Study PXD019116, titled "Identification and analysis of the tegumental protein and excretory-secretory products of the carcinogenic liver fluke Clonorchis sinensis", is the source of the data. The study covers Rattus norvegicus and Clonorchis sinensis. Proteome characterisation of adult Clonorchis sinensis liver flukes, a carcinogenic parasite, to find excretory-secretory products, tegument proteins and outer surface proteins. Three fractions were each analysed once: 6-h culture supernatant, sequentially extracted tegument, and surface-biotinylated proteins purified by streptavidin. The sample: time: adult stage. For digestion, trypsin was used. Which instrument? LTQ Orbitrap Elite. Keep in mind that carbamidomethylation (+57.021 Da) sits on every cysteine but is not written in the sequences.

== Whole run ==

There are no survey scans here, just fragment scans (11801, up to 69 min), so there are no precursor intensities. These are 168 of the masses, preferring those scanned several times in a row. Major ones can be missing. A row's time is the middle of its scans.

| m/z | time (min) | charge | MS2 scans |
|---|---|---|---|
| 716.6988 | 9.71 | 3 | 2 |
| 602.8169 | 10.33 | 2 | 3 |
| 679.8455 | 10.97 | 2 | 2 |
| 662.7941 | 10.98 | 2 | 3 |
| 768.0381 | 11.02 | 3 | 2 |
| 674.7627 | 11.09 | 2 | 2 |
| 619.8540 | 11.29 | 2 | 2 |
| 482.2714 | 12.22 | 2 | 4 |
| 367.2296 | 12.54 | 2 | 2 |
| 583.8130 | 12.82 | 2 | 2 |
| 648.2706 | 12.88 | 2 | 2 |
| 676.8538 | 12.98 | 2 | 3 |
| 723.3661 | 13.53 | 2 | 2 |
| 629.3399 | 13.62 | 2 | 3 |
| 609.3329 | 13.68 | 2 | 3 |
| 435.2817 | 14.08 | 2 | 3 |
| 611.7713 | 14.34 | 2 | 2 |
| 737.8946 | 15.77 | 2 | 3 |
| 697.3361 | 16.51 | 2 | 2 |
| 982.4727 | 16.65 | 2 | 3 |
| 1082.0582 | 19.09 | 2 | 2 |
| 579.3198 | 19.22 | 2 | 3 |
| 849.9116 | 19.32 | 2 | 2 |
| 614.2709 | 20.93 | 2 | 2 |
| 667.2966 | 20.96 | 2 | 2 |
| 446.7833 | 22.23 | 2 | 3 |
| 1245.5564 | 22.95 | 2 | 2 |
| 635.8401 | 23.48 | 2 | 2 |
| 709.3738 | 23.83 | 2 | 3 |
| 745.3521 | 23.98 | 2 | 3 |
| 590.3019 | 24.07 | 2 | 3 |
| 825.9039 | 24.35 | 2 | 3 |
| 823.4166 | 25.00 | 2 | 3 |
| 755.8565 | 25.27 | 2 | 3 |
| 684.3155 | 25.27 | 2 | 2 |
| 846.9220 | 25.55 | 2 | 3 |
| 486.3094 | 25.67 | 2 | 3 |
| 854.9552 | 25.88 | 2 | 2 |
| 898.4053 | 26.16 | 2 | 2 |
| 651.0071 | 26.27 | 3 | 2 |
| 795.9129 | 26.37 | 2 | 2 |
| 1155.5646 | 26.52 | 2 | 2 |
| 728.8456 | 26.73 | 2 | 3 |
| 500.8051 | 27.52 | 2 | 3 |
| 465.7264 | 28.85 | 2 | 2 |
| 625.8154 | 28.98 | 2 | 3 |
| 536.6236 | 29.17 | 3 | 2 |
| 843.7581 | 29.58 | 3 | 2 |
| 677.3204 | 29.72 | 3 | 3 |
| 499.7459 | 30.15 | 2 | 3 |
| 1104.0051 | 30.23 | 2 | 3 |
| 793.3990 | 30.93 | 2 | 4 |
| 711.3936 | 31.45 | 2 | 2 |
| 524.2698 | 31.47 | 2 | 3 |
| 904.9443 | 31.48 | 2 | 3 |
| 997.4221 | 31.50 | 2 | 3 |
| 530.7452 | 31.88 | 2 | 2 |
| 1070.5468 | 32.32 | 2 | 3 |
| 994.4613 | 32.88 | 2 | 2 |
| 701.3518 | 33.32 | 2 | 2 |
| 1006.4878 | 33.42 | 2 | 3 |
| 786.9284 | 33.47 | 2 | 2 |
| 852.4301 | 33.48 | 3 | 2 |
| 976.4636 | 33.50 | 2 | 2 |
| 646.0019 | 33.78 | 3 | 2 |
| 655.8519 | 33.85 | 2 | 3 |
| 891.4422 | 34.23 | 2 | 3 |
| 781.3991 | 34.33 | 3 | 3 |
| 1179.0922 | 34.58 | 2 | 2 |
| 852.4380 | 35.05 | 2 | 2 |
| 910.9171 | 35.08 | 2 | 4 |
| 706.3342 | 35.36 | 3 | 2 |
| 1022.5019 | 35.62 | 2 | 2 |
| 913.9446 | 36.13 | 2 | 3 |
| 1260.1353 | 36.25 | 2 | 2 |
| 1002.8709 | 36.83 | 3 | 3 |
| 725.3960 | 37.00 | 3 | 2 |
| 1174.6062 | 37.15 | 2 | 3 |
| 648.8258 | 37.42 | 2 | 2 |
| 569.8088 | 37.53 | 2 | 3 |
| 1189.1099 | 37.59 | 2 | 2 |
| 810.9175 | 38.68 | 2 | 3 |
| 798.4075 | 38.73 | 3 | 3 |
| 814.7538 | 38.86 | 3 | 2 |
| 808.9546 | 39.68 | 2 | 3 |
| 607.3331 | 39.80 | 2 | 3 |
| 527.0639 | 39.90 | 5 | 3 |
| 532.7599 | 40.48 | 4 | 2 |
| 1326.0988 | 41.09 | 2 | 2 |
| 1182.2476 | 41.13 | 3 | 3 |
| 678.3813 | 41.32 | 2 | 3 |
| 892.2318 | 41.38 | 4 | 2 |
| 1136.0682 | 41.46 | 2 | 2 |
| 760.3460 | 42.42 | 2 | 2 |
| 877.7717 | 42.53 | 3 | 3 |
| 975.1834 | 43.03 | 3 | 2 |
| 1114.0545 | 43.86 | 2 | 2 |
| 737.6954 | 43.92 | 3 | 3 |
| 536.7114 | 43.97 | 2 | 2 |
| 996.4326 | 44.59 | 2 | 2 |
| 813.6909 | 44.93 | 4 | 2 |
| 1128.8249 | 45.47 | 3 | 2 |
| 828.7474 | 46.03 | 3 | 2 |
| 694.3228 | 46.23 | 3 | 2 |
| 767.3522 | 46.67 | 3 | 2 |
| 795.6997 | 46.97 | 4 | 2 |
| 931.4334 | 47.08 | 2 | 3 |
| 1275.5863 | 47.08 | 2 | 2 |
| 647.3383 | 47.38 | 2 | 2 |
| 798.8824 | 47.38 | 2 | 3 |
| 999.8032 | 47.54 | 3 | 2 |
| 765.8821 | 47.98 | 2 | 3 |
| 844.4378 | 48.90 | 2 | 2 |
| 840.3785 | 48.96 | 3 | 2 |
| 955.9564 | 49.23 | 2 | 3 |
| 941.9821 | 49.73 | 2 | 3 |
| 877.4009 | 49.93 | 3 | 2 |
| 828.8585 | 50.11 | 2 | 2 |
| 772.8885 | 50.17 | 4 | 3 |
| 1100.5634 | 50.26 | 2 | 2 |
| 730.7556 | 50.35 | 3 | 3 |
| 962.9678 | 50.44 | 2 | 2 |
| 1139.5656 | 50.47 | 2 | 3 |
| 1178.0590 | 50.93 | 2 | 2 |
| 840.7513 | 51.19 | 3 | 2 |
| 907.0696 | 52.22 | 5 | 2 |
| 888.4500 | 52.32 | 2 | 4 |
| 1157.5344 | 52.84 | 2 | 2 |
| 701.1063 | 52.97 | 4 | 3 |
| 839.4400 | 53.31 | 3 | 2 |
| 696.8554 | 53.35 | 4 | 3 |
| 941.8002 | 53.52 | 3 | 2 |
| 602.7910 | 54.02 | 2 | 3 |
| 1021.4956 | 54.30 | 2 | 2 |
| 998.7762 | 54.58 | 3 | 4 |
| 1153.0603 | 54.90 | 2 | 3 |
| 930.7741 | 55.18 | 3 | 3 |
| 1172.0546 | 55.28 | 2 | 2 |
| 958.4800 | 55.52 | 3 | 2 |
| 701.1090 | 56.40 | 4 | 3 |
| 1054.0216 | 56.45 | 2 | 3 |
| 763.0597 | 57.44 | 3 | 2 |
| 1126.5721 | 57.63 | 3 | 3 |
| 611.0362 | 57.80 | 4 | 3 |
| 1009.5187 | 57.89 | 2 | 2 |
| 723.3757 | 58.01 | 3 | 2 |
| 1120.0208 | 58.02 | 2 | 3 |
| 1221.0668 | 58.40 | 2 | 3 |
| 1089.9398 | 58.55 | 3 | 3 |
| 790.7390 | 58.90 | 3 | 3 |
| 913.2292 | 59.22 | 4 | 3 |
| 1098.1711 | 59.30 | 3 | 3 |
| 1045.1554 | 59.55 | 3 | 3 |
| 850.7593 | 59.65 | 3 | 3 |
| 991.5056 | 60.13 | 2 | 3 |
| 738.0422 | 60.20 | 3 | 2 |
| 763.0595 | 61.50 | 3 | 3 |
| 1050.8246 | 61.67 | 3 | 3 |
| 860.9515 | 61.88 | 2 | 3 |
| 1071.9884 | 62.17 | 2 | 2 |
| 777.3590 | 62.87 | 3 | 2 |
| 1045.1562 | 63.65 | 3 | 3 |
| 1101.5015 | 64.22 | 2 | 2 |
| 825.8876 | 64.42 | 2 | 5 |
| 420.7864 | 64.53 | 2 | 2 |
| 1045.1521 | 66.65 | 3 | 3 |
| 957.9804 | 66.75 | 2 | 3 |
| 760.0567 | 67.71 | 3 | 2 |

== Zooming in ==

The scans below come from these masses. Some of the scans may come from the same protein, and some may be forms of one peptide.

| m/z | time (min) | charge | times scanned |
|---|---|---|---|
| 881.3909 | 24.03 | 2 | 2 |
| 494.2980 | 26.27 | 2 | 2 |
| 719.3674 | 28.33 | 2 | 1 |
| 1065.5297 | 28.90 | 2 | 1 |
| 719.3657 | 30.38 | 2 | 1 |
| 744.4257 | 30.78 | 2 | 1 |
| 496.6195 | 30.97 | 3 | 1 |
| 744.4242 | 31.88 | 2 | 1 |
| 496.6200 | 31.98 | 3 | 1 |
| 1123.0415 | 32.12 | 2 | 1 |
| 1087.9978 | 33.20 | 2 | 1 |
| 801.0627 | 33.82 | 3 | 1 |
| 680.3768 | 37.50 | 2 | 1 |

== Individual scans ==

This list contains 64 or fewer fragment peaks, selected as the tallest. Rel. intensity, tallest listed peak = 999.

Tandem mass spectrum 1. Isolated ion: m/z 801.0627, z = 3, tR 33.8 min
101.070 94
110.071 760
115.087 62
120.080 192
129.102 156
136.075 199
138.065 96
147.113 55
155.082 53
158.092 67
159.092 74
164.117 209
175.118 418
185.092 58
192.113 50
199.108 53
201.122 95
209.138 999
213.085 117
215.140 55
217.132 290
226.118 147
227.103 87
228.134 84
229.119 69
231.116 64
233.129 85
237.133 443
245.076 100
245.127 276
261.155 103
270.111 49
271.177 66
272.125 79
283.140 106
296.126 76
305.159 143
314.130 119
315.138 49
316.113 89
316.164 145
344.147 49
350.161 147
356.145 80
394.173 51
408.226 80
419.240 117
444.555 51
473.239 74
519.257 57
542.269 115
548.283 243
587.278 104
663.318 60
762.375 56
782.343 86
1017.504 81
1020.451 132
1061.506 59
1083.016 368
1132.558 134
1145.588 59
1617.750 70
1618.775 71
Fragment annotation:
101.07: Q immonium
120.08: F immonium
129.10: a_2
147.11: y_1
261.16: y_2
272.13: b_3
408.23: y_3
519.26: y_4-NH3
587.28: b_6
Assignment: VGDPFAPDTVQGPQIDEVQFNK
Posterior probability: 60%
Could also be: none in contention
Source protein: Retinal dehydrogenase 1 (CLF_103565, G7Y9X8), if the peptide is right

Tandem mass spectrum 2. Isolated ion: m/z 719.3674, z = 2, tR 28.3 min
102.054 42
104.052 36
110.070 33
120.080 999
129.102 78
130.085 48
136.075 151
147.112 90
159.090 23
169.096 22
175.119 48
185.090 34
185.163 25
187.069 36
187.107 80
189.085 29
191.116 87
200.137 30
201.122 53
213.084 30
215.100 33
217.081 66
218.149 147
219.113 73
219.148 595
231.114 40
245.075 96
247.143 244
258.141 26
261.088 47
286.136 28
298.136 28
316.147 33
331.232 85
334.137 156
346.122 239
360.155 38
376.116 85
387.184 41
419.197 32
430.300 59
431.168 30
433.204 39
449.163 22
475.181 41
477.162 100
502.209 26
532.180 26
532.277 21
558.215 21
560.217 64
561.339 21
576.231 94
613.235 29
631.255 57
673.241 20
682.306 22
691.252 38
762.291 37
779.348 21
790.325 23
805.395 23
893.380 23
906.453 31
Fragment annotation:
102.05: E immonium
104.05: M immonium
120.08: F immonium
129.10: y_1-H2O
130.09: y_1-NH3
147.11: y_1
187.07: int AD
187.11: int DV-CO
189.09: int TD-CO
191.12: int FA-CO
200.14: y_2-H2O
201.12: y_2-NH3
215.10: int DV
217.08: int TD
218.15: y_2
219.11: int FA
219.15: a_2
231.11: int MV
245.08: int DE
247.14: b_2
261.09: int EM
286.14: int ADV
298.14: int DVT-H2O
316.15: int DVT
331.23: y_3
334.14: int FAD
346.12: int TDE
360.16: int EMV
376.12: int DEM
387.18: int ADVT
430.30: y_4
433.20: b_4
475.18: int DEMV
477.16: int TDEM
532.28: b_5
561.34: y_5
906.45: y_8
Assignment: VFADVTDEMVIAK
Posterior probability: 99%
Could also be: none in contention
Source protein: Retinal dehydrogenase 1 (CLF_103565, G7Y9X8)

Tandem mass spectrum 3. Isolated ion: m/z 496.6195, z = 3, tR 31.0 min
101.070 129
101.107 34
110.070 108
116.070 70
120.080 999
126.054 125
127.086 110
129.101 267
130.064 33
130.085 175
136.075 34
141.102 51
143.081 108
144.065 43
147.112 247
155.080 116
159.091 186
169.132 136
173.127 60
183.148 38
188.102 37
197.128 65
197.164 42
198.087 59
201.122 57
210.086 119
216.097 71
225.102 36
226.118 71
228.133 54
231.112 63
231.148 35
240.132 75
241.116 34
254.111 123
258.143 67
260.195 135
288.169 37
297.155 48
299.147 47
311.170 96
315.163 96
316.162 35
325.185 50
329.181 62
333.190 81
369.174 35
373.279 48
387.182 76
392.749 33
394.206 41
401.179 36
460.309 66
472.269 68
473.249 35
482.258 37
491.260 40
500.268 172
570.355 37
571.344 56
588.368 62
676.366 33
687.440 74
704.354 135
Fragment annotation:
101.07: Q immonium
101.11: a_1
120.08: F immonium
127.09: int GP-CO
129.10: y_1-H2O
130.09: y_1-NH3
147.11: y_1
155.08: int GP
169.13: int PV-CO
173.13: int SI-CO
188.10: int QS-CO
197.13: int PV
198.09: int QS-H2O
201.12: int SI
216.10: int QS
228.13: int VQ
240.13: b_2-H2O
241.12: b_2-NH3
258.14: b_2
260.20: y_2
311.17: int QSI-H2O
315.16: b_5-H2O²⁺
325.19: int PVQ
329.18: int QSI
369.17: b_3-H2O
373.28: y_3
387.18: b_3
392.75: y_7²⁺
460.31: y_4
482.26: b_4-H2O
500.27: b_4
570.36: y_5-H2O
571.34: y_5-NH3
588.37: y_5
676.37: a_6
687.44: y_6
704.35: b_6
Assignment: KEEIFGPVQSILK
Posterior probability: 99%
Could also be: none in contention
Source protein: Retinal dehydrogenase 1 (CLF_103565, G7Y9X8)

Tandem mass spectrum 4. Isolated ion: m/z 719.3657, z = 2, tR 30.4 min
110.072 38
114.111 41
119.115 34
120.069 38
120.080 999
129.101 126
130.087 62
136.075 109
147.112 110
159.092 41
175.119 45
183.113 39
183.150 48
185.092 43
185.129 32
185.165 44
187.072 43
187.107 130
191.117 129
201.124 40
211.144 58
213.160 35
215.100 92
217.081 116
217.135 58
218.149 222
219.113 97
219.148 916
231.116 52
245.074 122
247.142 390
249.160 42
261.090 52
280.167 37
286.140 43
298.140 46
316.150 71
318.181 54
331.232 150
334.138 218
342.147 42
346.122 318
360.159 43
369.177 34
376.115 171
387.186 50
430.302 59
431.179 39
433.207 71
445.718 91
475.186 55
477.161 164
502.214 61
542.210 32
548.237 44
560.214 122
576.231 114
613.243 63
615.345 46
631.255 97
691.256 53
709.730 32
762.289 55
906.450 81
Same precursor as scan 2, but 2 min later. Shared peaks include scan 2's b_2, b_4, y_1, y_2, y_3, y_4 and y_8.
Fragment annotation:
120.08: F immonium
129.10: y_1-H2O
130.09: y_1-NH3
147.11: y_1
185.13: int IA
185.17: int VI-CO
187.07: int AD
187.11: int DV-CO
191.12: int FA-CO
201.12: y_2-NH3
213.16: int VI
215.10: int DV
217.08: int TD
218.15: y_2
219.11: int FA
219.15: a_2
231.12: int MV
245.07: int DE
247.14: b_2
261.09: int EM
286.14: int ADV
298.14: int DVT-H2O
316.15: int DVT
318.18: b_3
331.23: y_3
334.14: int FAD
342.15: int EMV-H2O
346.12: int TDE
360.16: int EMV
376.12: int DEM
387.19: int ADVT
430.30: y_4
433.21: b_4
475.19: int DEMV
477.16: int TDEM
906.45: y_8
Assignment: VFADVTDEMVIAK
Posterior probability: 99%
Could also be: none in contention
Source protein: Retinal dehydrogenase 1 (CLF_103565, G7Y9X8)

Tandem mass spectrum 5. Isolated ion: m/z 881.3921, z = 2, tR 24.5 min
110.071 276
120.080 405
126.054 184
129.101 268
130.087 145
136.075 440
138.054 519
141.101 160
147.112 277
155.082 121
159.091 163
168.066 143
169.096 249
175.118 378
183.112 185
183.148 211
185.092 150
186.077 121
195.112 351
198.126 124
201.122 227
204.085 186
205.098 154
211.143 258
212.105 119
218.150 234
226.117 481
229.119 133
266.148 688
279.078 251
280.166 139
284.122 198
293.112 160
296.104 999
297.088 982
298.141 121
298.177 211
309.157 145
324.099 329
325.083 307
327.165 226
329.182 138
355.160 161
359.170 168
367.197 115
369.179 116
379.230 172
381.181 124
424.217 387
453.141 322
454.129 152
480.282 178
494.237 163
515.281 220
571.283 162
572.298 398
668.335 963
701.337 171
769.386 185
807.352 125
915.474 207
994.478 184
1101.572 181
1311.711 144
Fragment annotation:
120.08: F immonium
129.10: y_1-H2O
130.09: y_1-NH3
136.08: Y immonium
147.11: y_1
296.10: a_2
324.10: b_2
327.17: int PQT
359.17: int PFGG
367.20: y_3
424.22: y_4
453.14: b_3
571.28: y_5
668.34: y_6
769.39: y_7
Assignment: CYEVESPQTPFGGYK
Posterior probability: 99%
Could also be: none in contention
Source protein: Retinal dehydrogenase 1 (CLF_103565, G7Y9X8)

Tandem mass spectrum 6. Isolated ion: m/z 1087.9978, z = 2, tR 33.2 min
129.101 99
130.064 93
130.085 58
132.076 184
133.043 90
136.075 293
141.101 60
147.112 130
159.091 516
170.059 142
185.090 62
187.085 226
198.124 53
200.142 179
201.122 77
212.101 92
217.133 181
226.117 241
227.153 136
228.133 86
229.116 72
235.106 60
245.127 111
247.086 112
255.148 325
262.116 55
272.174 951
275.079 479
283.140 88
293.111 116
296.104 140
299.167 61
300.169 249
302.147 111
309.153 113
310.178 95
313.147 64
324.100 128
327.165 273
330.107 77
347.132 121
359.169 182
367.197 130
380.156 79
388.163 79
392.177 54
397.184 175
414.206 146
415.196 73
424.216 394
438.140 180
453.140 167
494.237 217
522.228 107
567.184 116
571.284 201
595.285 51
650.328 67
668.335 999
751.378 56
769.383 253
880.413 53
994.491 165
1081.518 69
Relative to scan 5, this peptide measures about 413.21 Da heavier. The peaks in common include scan 5's y_1, y_3, y_4, y_5, y_6 and y_7.
Fragment annotation:
129.10: y_1-H2O
130.09: y_1-NH3
133.04: C(cam) immonium
136.08: Y immonium
147.11: y_1
159.09: W immonium
185.09: int SP
198.12: int PQ-CO
201.12: int EV-CO
217.13: int PF-CO
226.12: int PQ
228.13: int IN
229.12: int EV
245.13: int PF
247.09: int NC-CO
262.12: int FGG
272.17: a_2
275.08: int NC
293.11: int YE
296.10: int CY-CO
300.17: b_2
302.15: int PFG
309.15: int PQT-H2O
313.15: int SPQ
324.10: int CY
327.17: int PQT
359.17: int PFGG
367.20: y_3
388.16: int INC
392.18: int YEV
397.18: b_3-NH3
424.22: y_4
438.14: int NCY
453.14: int CYE
522.23: int PFGGY
567.18: int NCYE
571.28: y_5
668.34: y_6
751.38: y_7-H2O
769.38: y_7
880.41: y_8-NH3
994.49: y_9
1081.52: y_10
Assignment: WINCYEVESPQTPFGGYK
Posterior probability: 99%
Could also be: none in contention
Source protein: Retinal dehydrogenase 1 (CLF_103565, G7Y9X8)

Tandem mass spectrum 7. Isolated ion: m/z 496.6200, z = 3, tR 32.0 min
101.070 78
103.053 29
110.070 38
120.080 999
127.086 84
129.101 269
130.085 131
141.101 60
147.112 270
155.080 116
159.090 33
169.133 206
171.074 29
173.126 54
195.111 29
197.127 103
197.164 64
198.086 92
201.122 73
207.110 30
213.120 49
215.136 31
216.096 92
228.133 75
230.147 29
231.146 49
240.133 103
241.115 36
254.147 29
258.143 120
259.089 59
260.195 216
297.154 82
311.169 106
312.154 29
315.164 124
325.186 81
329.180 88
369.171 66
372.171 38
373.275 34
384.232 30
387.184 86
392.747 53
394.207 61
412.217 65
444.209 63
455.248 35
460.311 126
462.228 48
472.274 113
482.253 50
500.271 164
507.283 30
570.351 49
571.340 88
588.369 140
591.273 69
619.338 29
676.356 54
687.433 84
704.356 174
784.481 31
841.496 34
The same precursor as scan 3. The peaks in common include that scan's b_6, y_1, y_2, y_3, y_4, y_5, y_6 and y_7²⁺.
Fragment annotation:
101.07: Q immonium
120.08: F immonium
127.09: int GP-CO
129.10: y_1-H2O
130.09: y_1-NH3
147.11: y_1
155.08: int GP
169.13: int PV-CO
173.13: int SI-CO
197.13: int PV
198.09: int QS-H2O
201.12: int SI
216.10: int QS
228.13: int VQ
230.15: a_2
240.13: b_2-H2O
241.12: b_2-NH3
254.15: int GPV
258.14: b_2
259.09: int EE
260.20: y_2
311.17: int QSI-H2O
315.16: b_5-H2O²⁺
325.19: int PVQ
329.18: int QSI
369.17: b_3-H2O
372.17: int EEI
373.28: y_3
384.23: y_7-NH3²⁺
387.18: b_3
392.75: y_7²⁺
412.22: int PVQS
460.31: y_4
472.27: a_4
482.25: b_4-H2O
500.27: b_4
570.35: y_5-H2O
571.34: y_5-NH3
588.37: y_5
687.43: y_6
704.36: b_6
784.48: y_7
841.50: y_8
Assignment: KEEIFGPVQSILK
Posterior probability: 99%
Could also be: none in contention
Source protein: Retinal dehydrogenase 1 (CLF_103565, G7Y9X8)

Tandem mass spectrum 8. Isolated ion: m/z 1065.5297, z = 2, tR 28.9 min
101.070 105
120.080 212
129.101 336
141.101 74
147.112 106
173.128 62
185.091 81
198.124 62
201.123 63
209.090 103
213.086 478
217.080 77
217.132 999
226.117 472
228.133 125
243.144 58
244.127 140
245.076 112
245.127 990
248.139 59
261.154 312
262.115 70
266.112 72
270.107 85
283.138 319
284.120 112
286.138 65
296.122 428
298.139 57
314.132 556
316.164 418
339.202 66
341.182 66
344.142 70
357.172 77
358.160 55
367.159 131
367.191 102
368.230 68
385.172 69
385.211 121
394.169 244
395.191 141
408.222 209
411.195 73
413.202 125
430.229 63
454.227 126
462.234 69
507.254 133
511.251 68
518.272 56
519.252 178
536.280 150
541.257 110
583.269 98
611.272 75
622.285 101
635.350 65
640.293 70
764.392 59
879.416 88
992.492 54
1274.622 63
Fragment annotation:
101.07: Q immonium
120.08: F immonium
129.10: y_1-H2O
147.11: y_1
217.13: a_2
243.14: y_2-H2O
244.13: y_2-NH3
245.13: b_2
261.15: y_2
283.14: int QGP
284.12: int APD
296.12: int PDT-H2O
314.13: int PDT
316.16: b_3
339.20: int PQI
344.14: int DEV
357.17: int QID
358.16: int IDE
385.17: int APDT
408.22: y_3
411.20: int QGPQ
413.20: int PDTV
454.23: int PQID
518.27: y_4-H2O
519.25: y_4-NH3
536.28: y_4
541.26: int PDTVQ
583.27: int PQIDE
635.35: y_5
764.39: y_6
879.42: y_7
992.49: y_8
1274.62: y_11
Assignment: PFAPDTVQGPQIDEVQFNK
Posterior probability: 99%
Could also be: none in contention
Source protein: Retinal dehydrogenase 1 (CLF_103565, G7Y9X8)

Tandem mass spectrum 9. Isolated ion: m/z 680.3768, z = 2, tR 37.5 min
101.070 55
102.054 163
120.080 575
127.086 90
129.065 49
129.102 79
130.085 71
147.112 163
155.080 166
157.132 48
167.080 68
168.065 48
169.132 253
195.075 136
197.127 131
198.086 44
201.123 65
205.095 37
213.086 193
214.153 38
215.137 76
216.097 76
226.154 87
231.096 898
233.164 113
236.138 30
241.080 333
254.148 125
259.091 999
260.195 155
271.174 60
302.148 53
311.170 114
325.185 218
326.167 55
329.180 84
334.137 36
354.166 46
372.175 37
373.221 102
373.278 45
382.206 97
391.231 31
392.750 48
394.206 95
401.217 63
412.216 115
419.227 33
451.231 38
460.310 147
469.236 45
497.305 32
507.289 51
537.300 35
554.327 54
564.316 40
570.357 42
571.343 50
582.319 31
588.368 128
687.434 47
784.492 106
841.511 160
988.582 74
Relative to scan 3, this peptide measures about 128.10 Da lighter. Shared peaks include that scan's y_1, y_2, y_3, y_4, y_5, y_6 and y_7²⁺. Shifted by that mass: that scan's b_3 to 259.09 (b_2 here), b_4 to 372.18 (b_3 here).
Fragment annotation:
101.07: Q immonium
102.05: a_1
120.08: F immonium
127.09: int GP-CO
129.10: y_1-H2O
130.09: y_1-NH3
147.11: y_1
155.08: int GP
169.13: int PV-CO
197.13: int PV
198.09: int QS-H2O
201.12: int SI
205.10: int FG
216.10: int QS
231.10: a_2
241.08: b_2-H2O
254.15: int GPV
259.09: b_2
260.20: y_2
302.15: int FGP
311.17: int QSI-H2O
325.19: int PVQ
329.18: int QSI
354.17: b_3-H2O
372.18: b_3
373.28: y_3
382.21: int GPVQ
392.75: y_7²⁺
401.22: int FGPV
412.22: int PVQS
460.31: y_4
570.36: y_5-H2O
571.34: y_5-NH3
588.37: y_5
687.43: y_6
784.49: y_7
841.51: y_8
988.58: y_9
Assignment: EEIFGPVQSILK
Posterior probability: 99%
Could also be: none in contention
Source protein: Retinal dehydrogenase 1 (CLF_103565, G7Y9X8)

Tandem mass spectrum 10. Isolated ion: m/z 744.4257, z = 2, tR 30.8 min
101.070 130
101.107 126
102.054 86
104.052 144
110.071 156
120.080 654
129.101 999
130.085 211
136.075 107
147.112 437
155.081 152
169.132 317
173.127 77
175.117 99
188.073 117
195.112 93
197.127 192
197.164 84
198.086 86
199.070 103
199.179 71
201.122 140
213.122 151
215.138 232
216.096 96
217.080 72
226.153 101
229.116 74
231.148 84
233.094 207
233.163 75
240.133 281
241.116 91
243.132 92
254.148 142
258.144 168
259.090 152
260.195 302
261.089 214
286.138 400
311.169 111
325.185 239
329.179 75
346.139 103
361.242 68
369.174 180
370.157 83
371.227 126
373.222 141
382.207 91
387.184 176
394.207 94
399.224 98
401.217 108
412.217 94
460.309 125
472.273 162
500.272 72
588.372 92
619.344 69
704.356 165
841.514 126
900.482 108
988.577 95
Same neutral mass as scan 3, in a different charge state and at about the same time. Recurring here: scan 3's b_2, b_3, b_4, b_6, y_1, y_2, y_4 and y_5.
Fragment annotation:
101.07: Q immonium
101.11: a_1
102.05: E immonium
120.08: F immonium
129.10: y_1-H2O
130.09: y_1-NH3
147.11: y_1
240.13: b_2-H2O
241.12: b_2-NH3
254.15: int GPV
258.14: b_2
260.20: y_2
311.17: int QSI-H2O
325.19: int PVQ
329.18: int QSI
369.17: b_3-H2O
370.16: b_3-NH3
382.21: int GPVQ
387.18: b_3
401.22: b_7²⁺
412.22: int PVQS
460.31: y_4
472.27: a_4
500.27: b_4
588.37: y_5
704.36: b_6
841.51: y_8
900.48: b_8
988.58: y_9
Assignment: KEEIFGPVQSILK
Posterior probability: 99%
Could also be: none in contention
Source protein: Retinal dehydrogenase 1 (CLF_103565, G7Y9X8)

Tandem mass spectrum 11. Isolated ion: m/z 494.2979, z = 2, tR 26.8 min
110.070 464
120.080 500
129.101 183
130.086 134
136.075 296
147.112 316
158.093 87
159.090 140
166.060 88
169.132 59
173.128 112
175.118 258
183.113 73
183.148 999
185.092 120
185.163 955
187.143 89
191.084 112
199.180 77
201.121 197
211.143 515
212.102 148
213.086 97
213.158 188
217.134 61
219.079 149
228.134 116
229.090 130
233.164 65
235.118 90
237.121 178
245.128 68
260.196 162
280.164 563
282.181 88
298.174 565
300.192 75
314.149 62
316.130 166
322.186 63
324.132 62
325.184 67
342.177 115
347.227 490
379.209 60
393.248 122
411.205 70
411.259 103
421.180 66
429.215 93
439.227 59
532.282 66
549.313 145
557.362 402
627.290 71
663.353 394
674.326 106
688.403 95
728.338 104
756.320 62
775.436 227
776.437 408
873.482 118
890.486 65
Fragment annotation:
129.10: y_1-H2O
130.09: y_1-NH3
147.11: y_1
185.16: a_2
213.16: b_2
260.20: y_2
280.16: int PIS-H2O
282.18: b_3-H2O
298.17: int PIS
300.19: b_3
316.13: int SMP
347.23: y_3
411.26: int PISI
429.22: int ISMP
557.36: y_5
688.40: y_6
775.44: y_7
Assignment: VISMPISIK
Posterior probability: 50%
Could also be: VISMPISLK (50%)
The sequence fits with Ile and with Leu.
Source protein: Retinal dehydrogenase 1 (CLF_103565, G7Y9X8)

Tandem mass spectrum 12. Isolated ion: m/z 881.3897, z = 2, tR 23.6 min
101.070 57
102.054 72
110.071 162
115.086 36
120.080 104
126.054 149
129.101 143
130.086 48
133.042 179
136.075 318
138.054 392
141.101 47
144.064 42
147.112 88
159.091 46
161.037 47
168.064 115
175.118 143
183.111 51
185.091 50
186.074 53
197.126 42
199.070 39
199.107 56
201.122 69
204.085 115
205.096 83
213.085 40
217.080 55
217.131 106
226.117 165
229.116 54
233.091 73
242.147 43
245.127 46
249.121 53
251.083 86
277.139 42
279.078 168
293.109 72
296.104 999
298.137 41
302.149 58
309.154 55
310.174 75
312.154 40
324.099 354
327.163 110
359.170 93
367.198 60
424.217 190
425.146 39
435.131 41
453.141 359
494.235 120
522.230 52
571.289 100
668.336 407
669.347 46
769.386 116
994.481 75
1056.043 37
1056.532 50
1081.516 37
The same precursor as scan 5. Shared peaks include that scan's b_2, b_3, y_1, y_3, y_4, y_5, y_6 and y_7.
Fragment annotation:
101.07: Q immonium
102.05: E immonium
120.08: F immonium
129.10: y_1-H2O
130.09: y_1-NH3
133.04: a_1
136.08: Y immonium
147.11: y_1
185.09: int SP
199.07: int ES-H2O
199.11: int TP
201.12: int EV-CO
205.10: int FG
217.08: int ES
217.13: int PF-CO
226.12: int PQ
229.12: int EV
245.13: int PF
293.11: int YE
296.10: a_2
302.15: int PFG
309.15: int PQT-H2O
310.17: y_2
324.10: b_2
327.16: int PQT
359.17: int PFGG
367.20: y_3
424.22: y_4
425.15: a_3
435.13: b_3-H2O
453.14: b_3
522.23: int PFGGY
571.29: y_5
668.34: y_6
769.39: y_7
994.48: y_9
1081.52: y_10
Assignment: CYEVESPQTPFGGYK
Posterior probability: 99%
Could also be: none in contention
Source protein: Retinal dehydrogenase 1 (CLF_103565, G7Y9X8)

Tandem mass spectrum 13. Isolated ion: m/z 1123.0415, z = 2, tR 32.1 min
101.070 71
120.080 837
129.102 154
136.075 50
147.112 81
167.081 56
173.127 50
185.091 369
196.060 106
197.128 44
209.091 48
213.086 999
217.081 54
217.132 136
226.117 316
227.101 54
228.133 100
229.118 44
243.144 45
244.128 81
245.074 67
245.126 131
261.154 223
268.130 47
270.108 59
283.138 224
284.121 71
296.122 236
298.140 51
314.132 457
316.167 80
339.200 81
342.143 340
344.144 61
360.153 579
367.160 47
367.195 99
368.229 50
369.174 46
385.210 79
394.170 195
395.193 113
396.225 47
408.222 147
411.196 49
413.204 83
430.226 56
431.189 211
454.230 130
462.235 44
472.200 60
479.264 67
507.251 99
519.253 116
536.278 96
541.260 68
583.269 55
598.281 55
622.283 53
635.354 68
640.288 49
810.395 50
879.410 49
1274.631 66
Compared with scan 8, this peptide measures about 115.02 Da heavier. Recurring here: that scan's y_1, y_2, y_3, y_4, y_5, y_7 and y_11. Moved by the same mass: that scan's b_2 to 360.15 (b_3 here), b_3 to 431.19 (b_4 here).
Fragment annotation:
101.07: Q immonium
120.08: F immonium
129.10: y_1-H2O
147.11: y_1
185.09: a_2
213.09: b_2
217.08: int DT
217.13: int PF-CO
226.12: int PQ
228.13: int VQ
229.12: int ID
243.14: y_2-H2O
244.13: y_2-NH3
245.07: int DE
245.13: int PF
261.15: y_2
283.14: int QGP
284.12: int APD
296.12: int PDT-H2O
314.13: int PDT
339.20: int PQI
342.14: b_3-H2O
344.14: int DEV
360.15: b_3
396.23: int GPQI
408.22: y_3
411.20: int QGPQ
413.20: int PDTV
431.19: b_4
454.23: int PQID
472.20: int DEVQ
519.25: y_4-NH3
536.28: y_4
541.26: int PDTVQ
583.27: int PQIDE
598.28: int PDTVQG
635.35: y_5
879.41: y_7
1274.63: y_11
Assignment: DPFAPDTVQGPQIDEVQFNK
Posterior probability: 99%
Could also be: none in contention
Source protein: Retinal dehydrogenase 1 (CLF_103565, G7Y9X8)

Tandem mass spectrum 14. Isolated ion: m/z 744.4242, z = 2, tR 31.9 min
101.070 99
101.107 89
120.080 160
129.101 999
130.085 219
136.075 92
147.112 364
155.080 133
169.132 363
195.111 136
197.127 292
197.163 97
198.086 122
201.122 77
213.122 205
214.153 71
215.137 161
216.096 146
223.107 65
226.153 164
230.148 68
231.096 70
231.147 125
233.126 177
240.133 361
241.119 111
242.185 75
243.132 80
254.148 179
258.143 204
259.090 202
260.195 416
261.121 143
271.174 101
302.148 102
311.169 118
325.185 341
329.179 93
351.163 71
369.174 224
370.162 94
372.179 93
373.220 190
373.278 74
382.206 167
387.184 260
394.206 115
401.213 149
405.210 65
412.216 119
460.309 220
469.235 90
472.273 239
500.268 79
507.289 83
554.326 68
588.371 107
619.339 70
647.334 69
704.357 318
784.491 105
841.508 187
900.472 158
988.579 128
The same neutral mass as scan 3, at another charge. The peaks in common include that scan's b_3, b_4, b_6, y_1, y_2, y_3, y_4 and y_5.
Fragment annotation:
101.07: Q immonium
101.11: a_1
120.08: F immonium
129.10: y_1-H2O
130.09: y_1-NH3
147.11: y_1
230.15: a_2
240.13: b_2-H2O
241.12: b_2-NH3
242.19: y_2-H2O
254.15: int GPV
258.14: b_2
260.20: y_2
302.15: int FGP
311.17: int QSI-H2O
325.19: int PVQ
329.18: int QSI
369.17: b_3-H2O
370.16: b_3-NH3
373.28: y_3
382.21: int GPVQ
387.18: b_3
401.21: int FGPV
412.22: int PVQS
460.31: y_4
472.27: a_4
500.27: b_4
588.37: y_5
619.34: a_5
647.33: b_5
704.36: b_6
784.49: y_7
841.51: y_8
900.47: b_8
988.58: y_9
Assignment: KEEIFGPVQSILK
Posterior probability: 99%
Could also be: none in contention
Source protein: Retinal dehydrogenase 1 (CLF_103565, G7Y9X8)

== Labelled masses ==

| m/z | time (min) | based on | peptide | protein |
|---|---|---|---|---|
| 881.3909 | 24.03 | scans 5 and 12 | CYEVESPQTPFGGYK | Retinal dehydrogenase 1 (G7Y9X8) |
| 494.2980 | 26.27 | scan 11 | VISMPISIK (I or L uncertain) | Retinal dehydrogenase 1 (G7Y9X8) |
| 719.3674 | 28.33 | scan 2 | VFADVTDEMVIAK | Retinal dehydrogenase 1 (G7Y9X8) |
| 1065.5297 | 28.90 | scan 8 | PFAPDTVQGPQIDEVQFNK | Retinal dehydrogenase 1 (G7Y9X8) |
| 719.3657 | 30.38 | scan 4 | VFADVTDEMVIAK | Retinal dehydrogenase 1 (G7Y9X8) |
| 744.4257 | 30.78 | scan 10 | KEEIFGPVQSILK | Retinal dehydrogenase 1 (G7Y9X8) |
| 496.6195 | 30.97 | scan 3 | KEEIFGPVQSILK | Retinal dehydrogenase 1 (G7Y9X8) |
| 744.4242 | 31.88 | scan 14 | KEEIFGPVQSILK | Retinal dehydrogenase 1 (G7Y9X8) |
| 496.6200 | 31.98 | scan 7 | KEEIFGPVQSILK | Retinal dehydrogenase 1 (G7Y9X8) |
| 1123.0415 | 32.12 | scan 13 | DPFAPDTVQGPQIDEVQFNK | Retinal dehydrogenase 1 (G7Y9X8) |
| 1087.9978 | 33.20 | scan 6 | WINCYEVESPQTPFGGYK | Retinal dehydrogenase 1 (G7Y9X8) |
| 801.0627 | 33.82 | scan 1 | VGDPFAPDTVQGPQIDEVQFNK (uncertain) | Retinal dehydrogenase 1 (G7Y9X8), if the peptide is right |
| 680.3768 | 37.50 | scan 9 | EEIFGPVQSILK | Retinal dehydrogenase 1 (G7Y9X8) |

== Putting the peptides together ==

- Scans 2, 3, 4, 5, 6, 7, 8, 9, 10, 11, 12, 13 and 14: 8 peptides of Retinal dehydrogenase 1 (CLF_103565, G7Y9X8). These scans cover residues 321-340, 373-397, 440-457 and 478-486 of its 488 residues. Scan 1 may belong here too.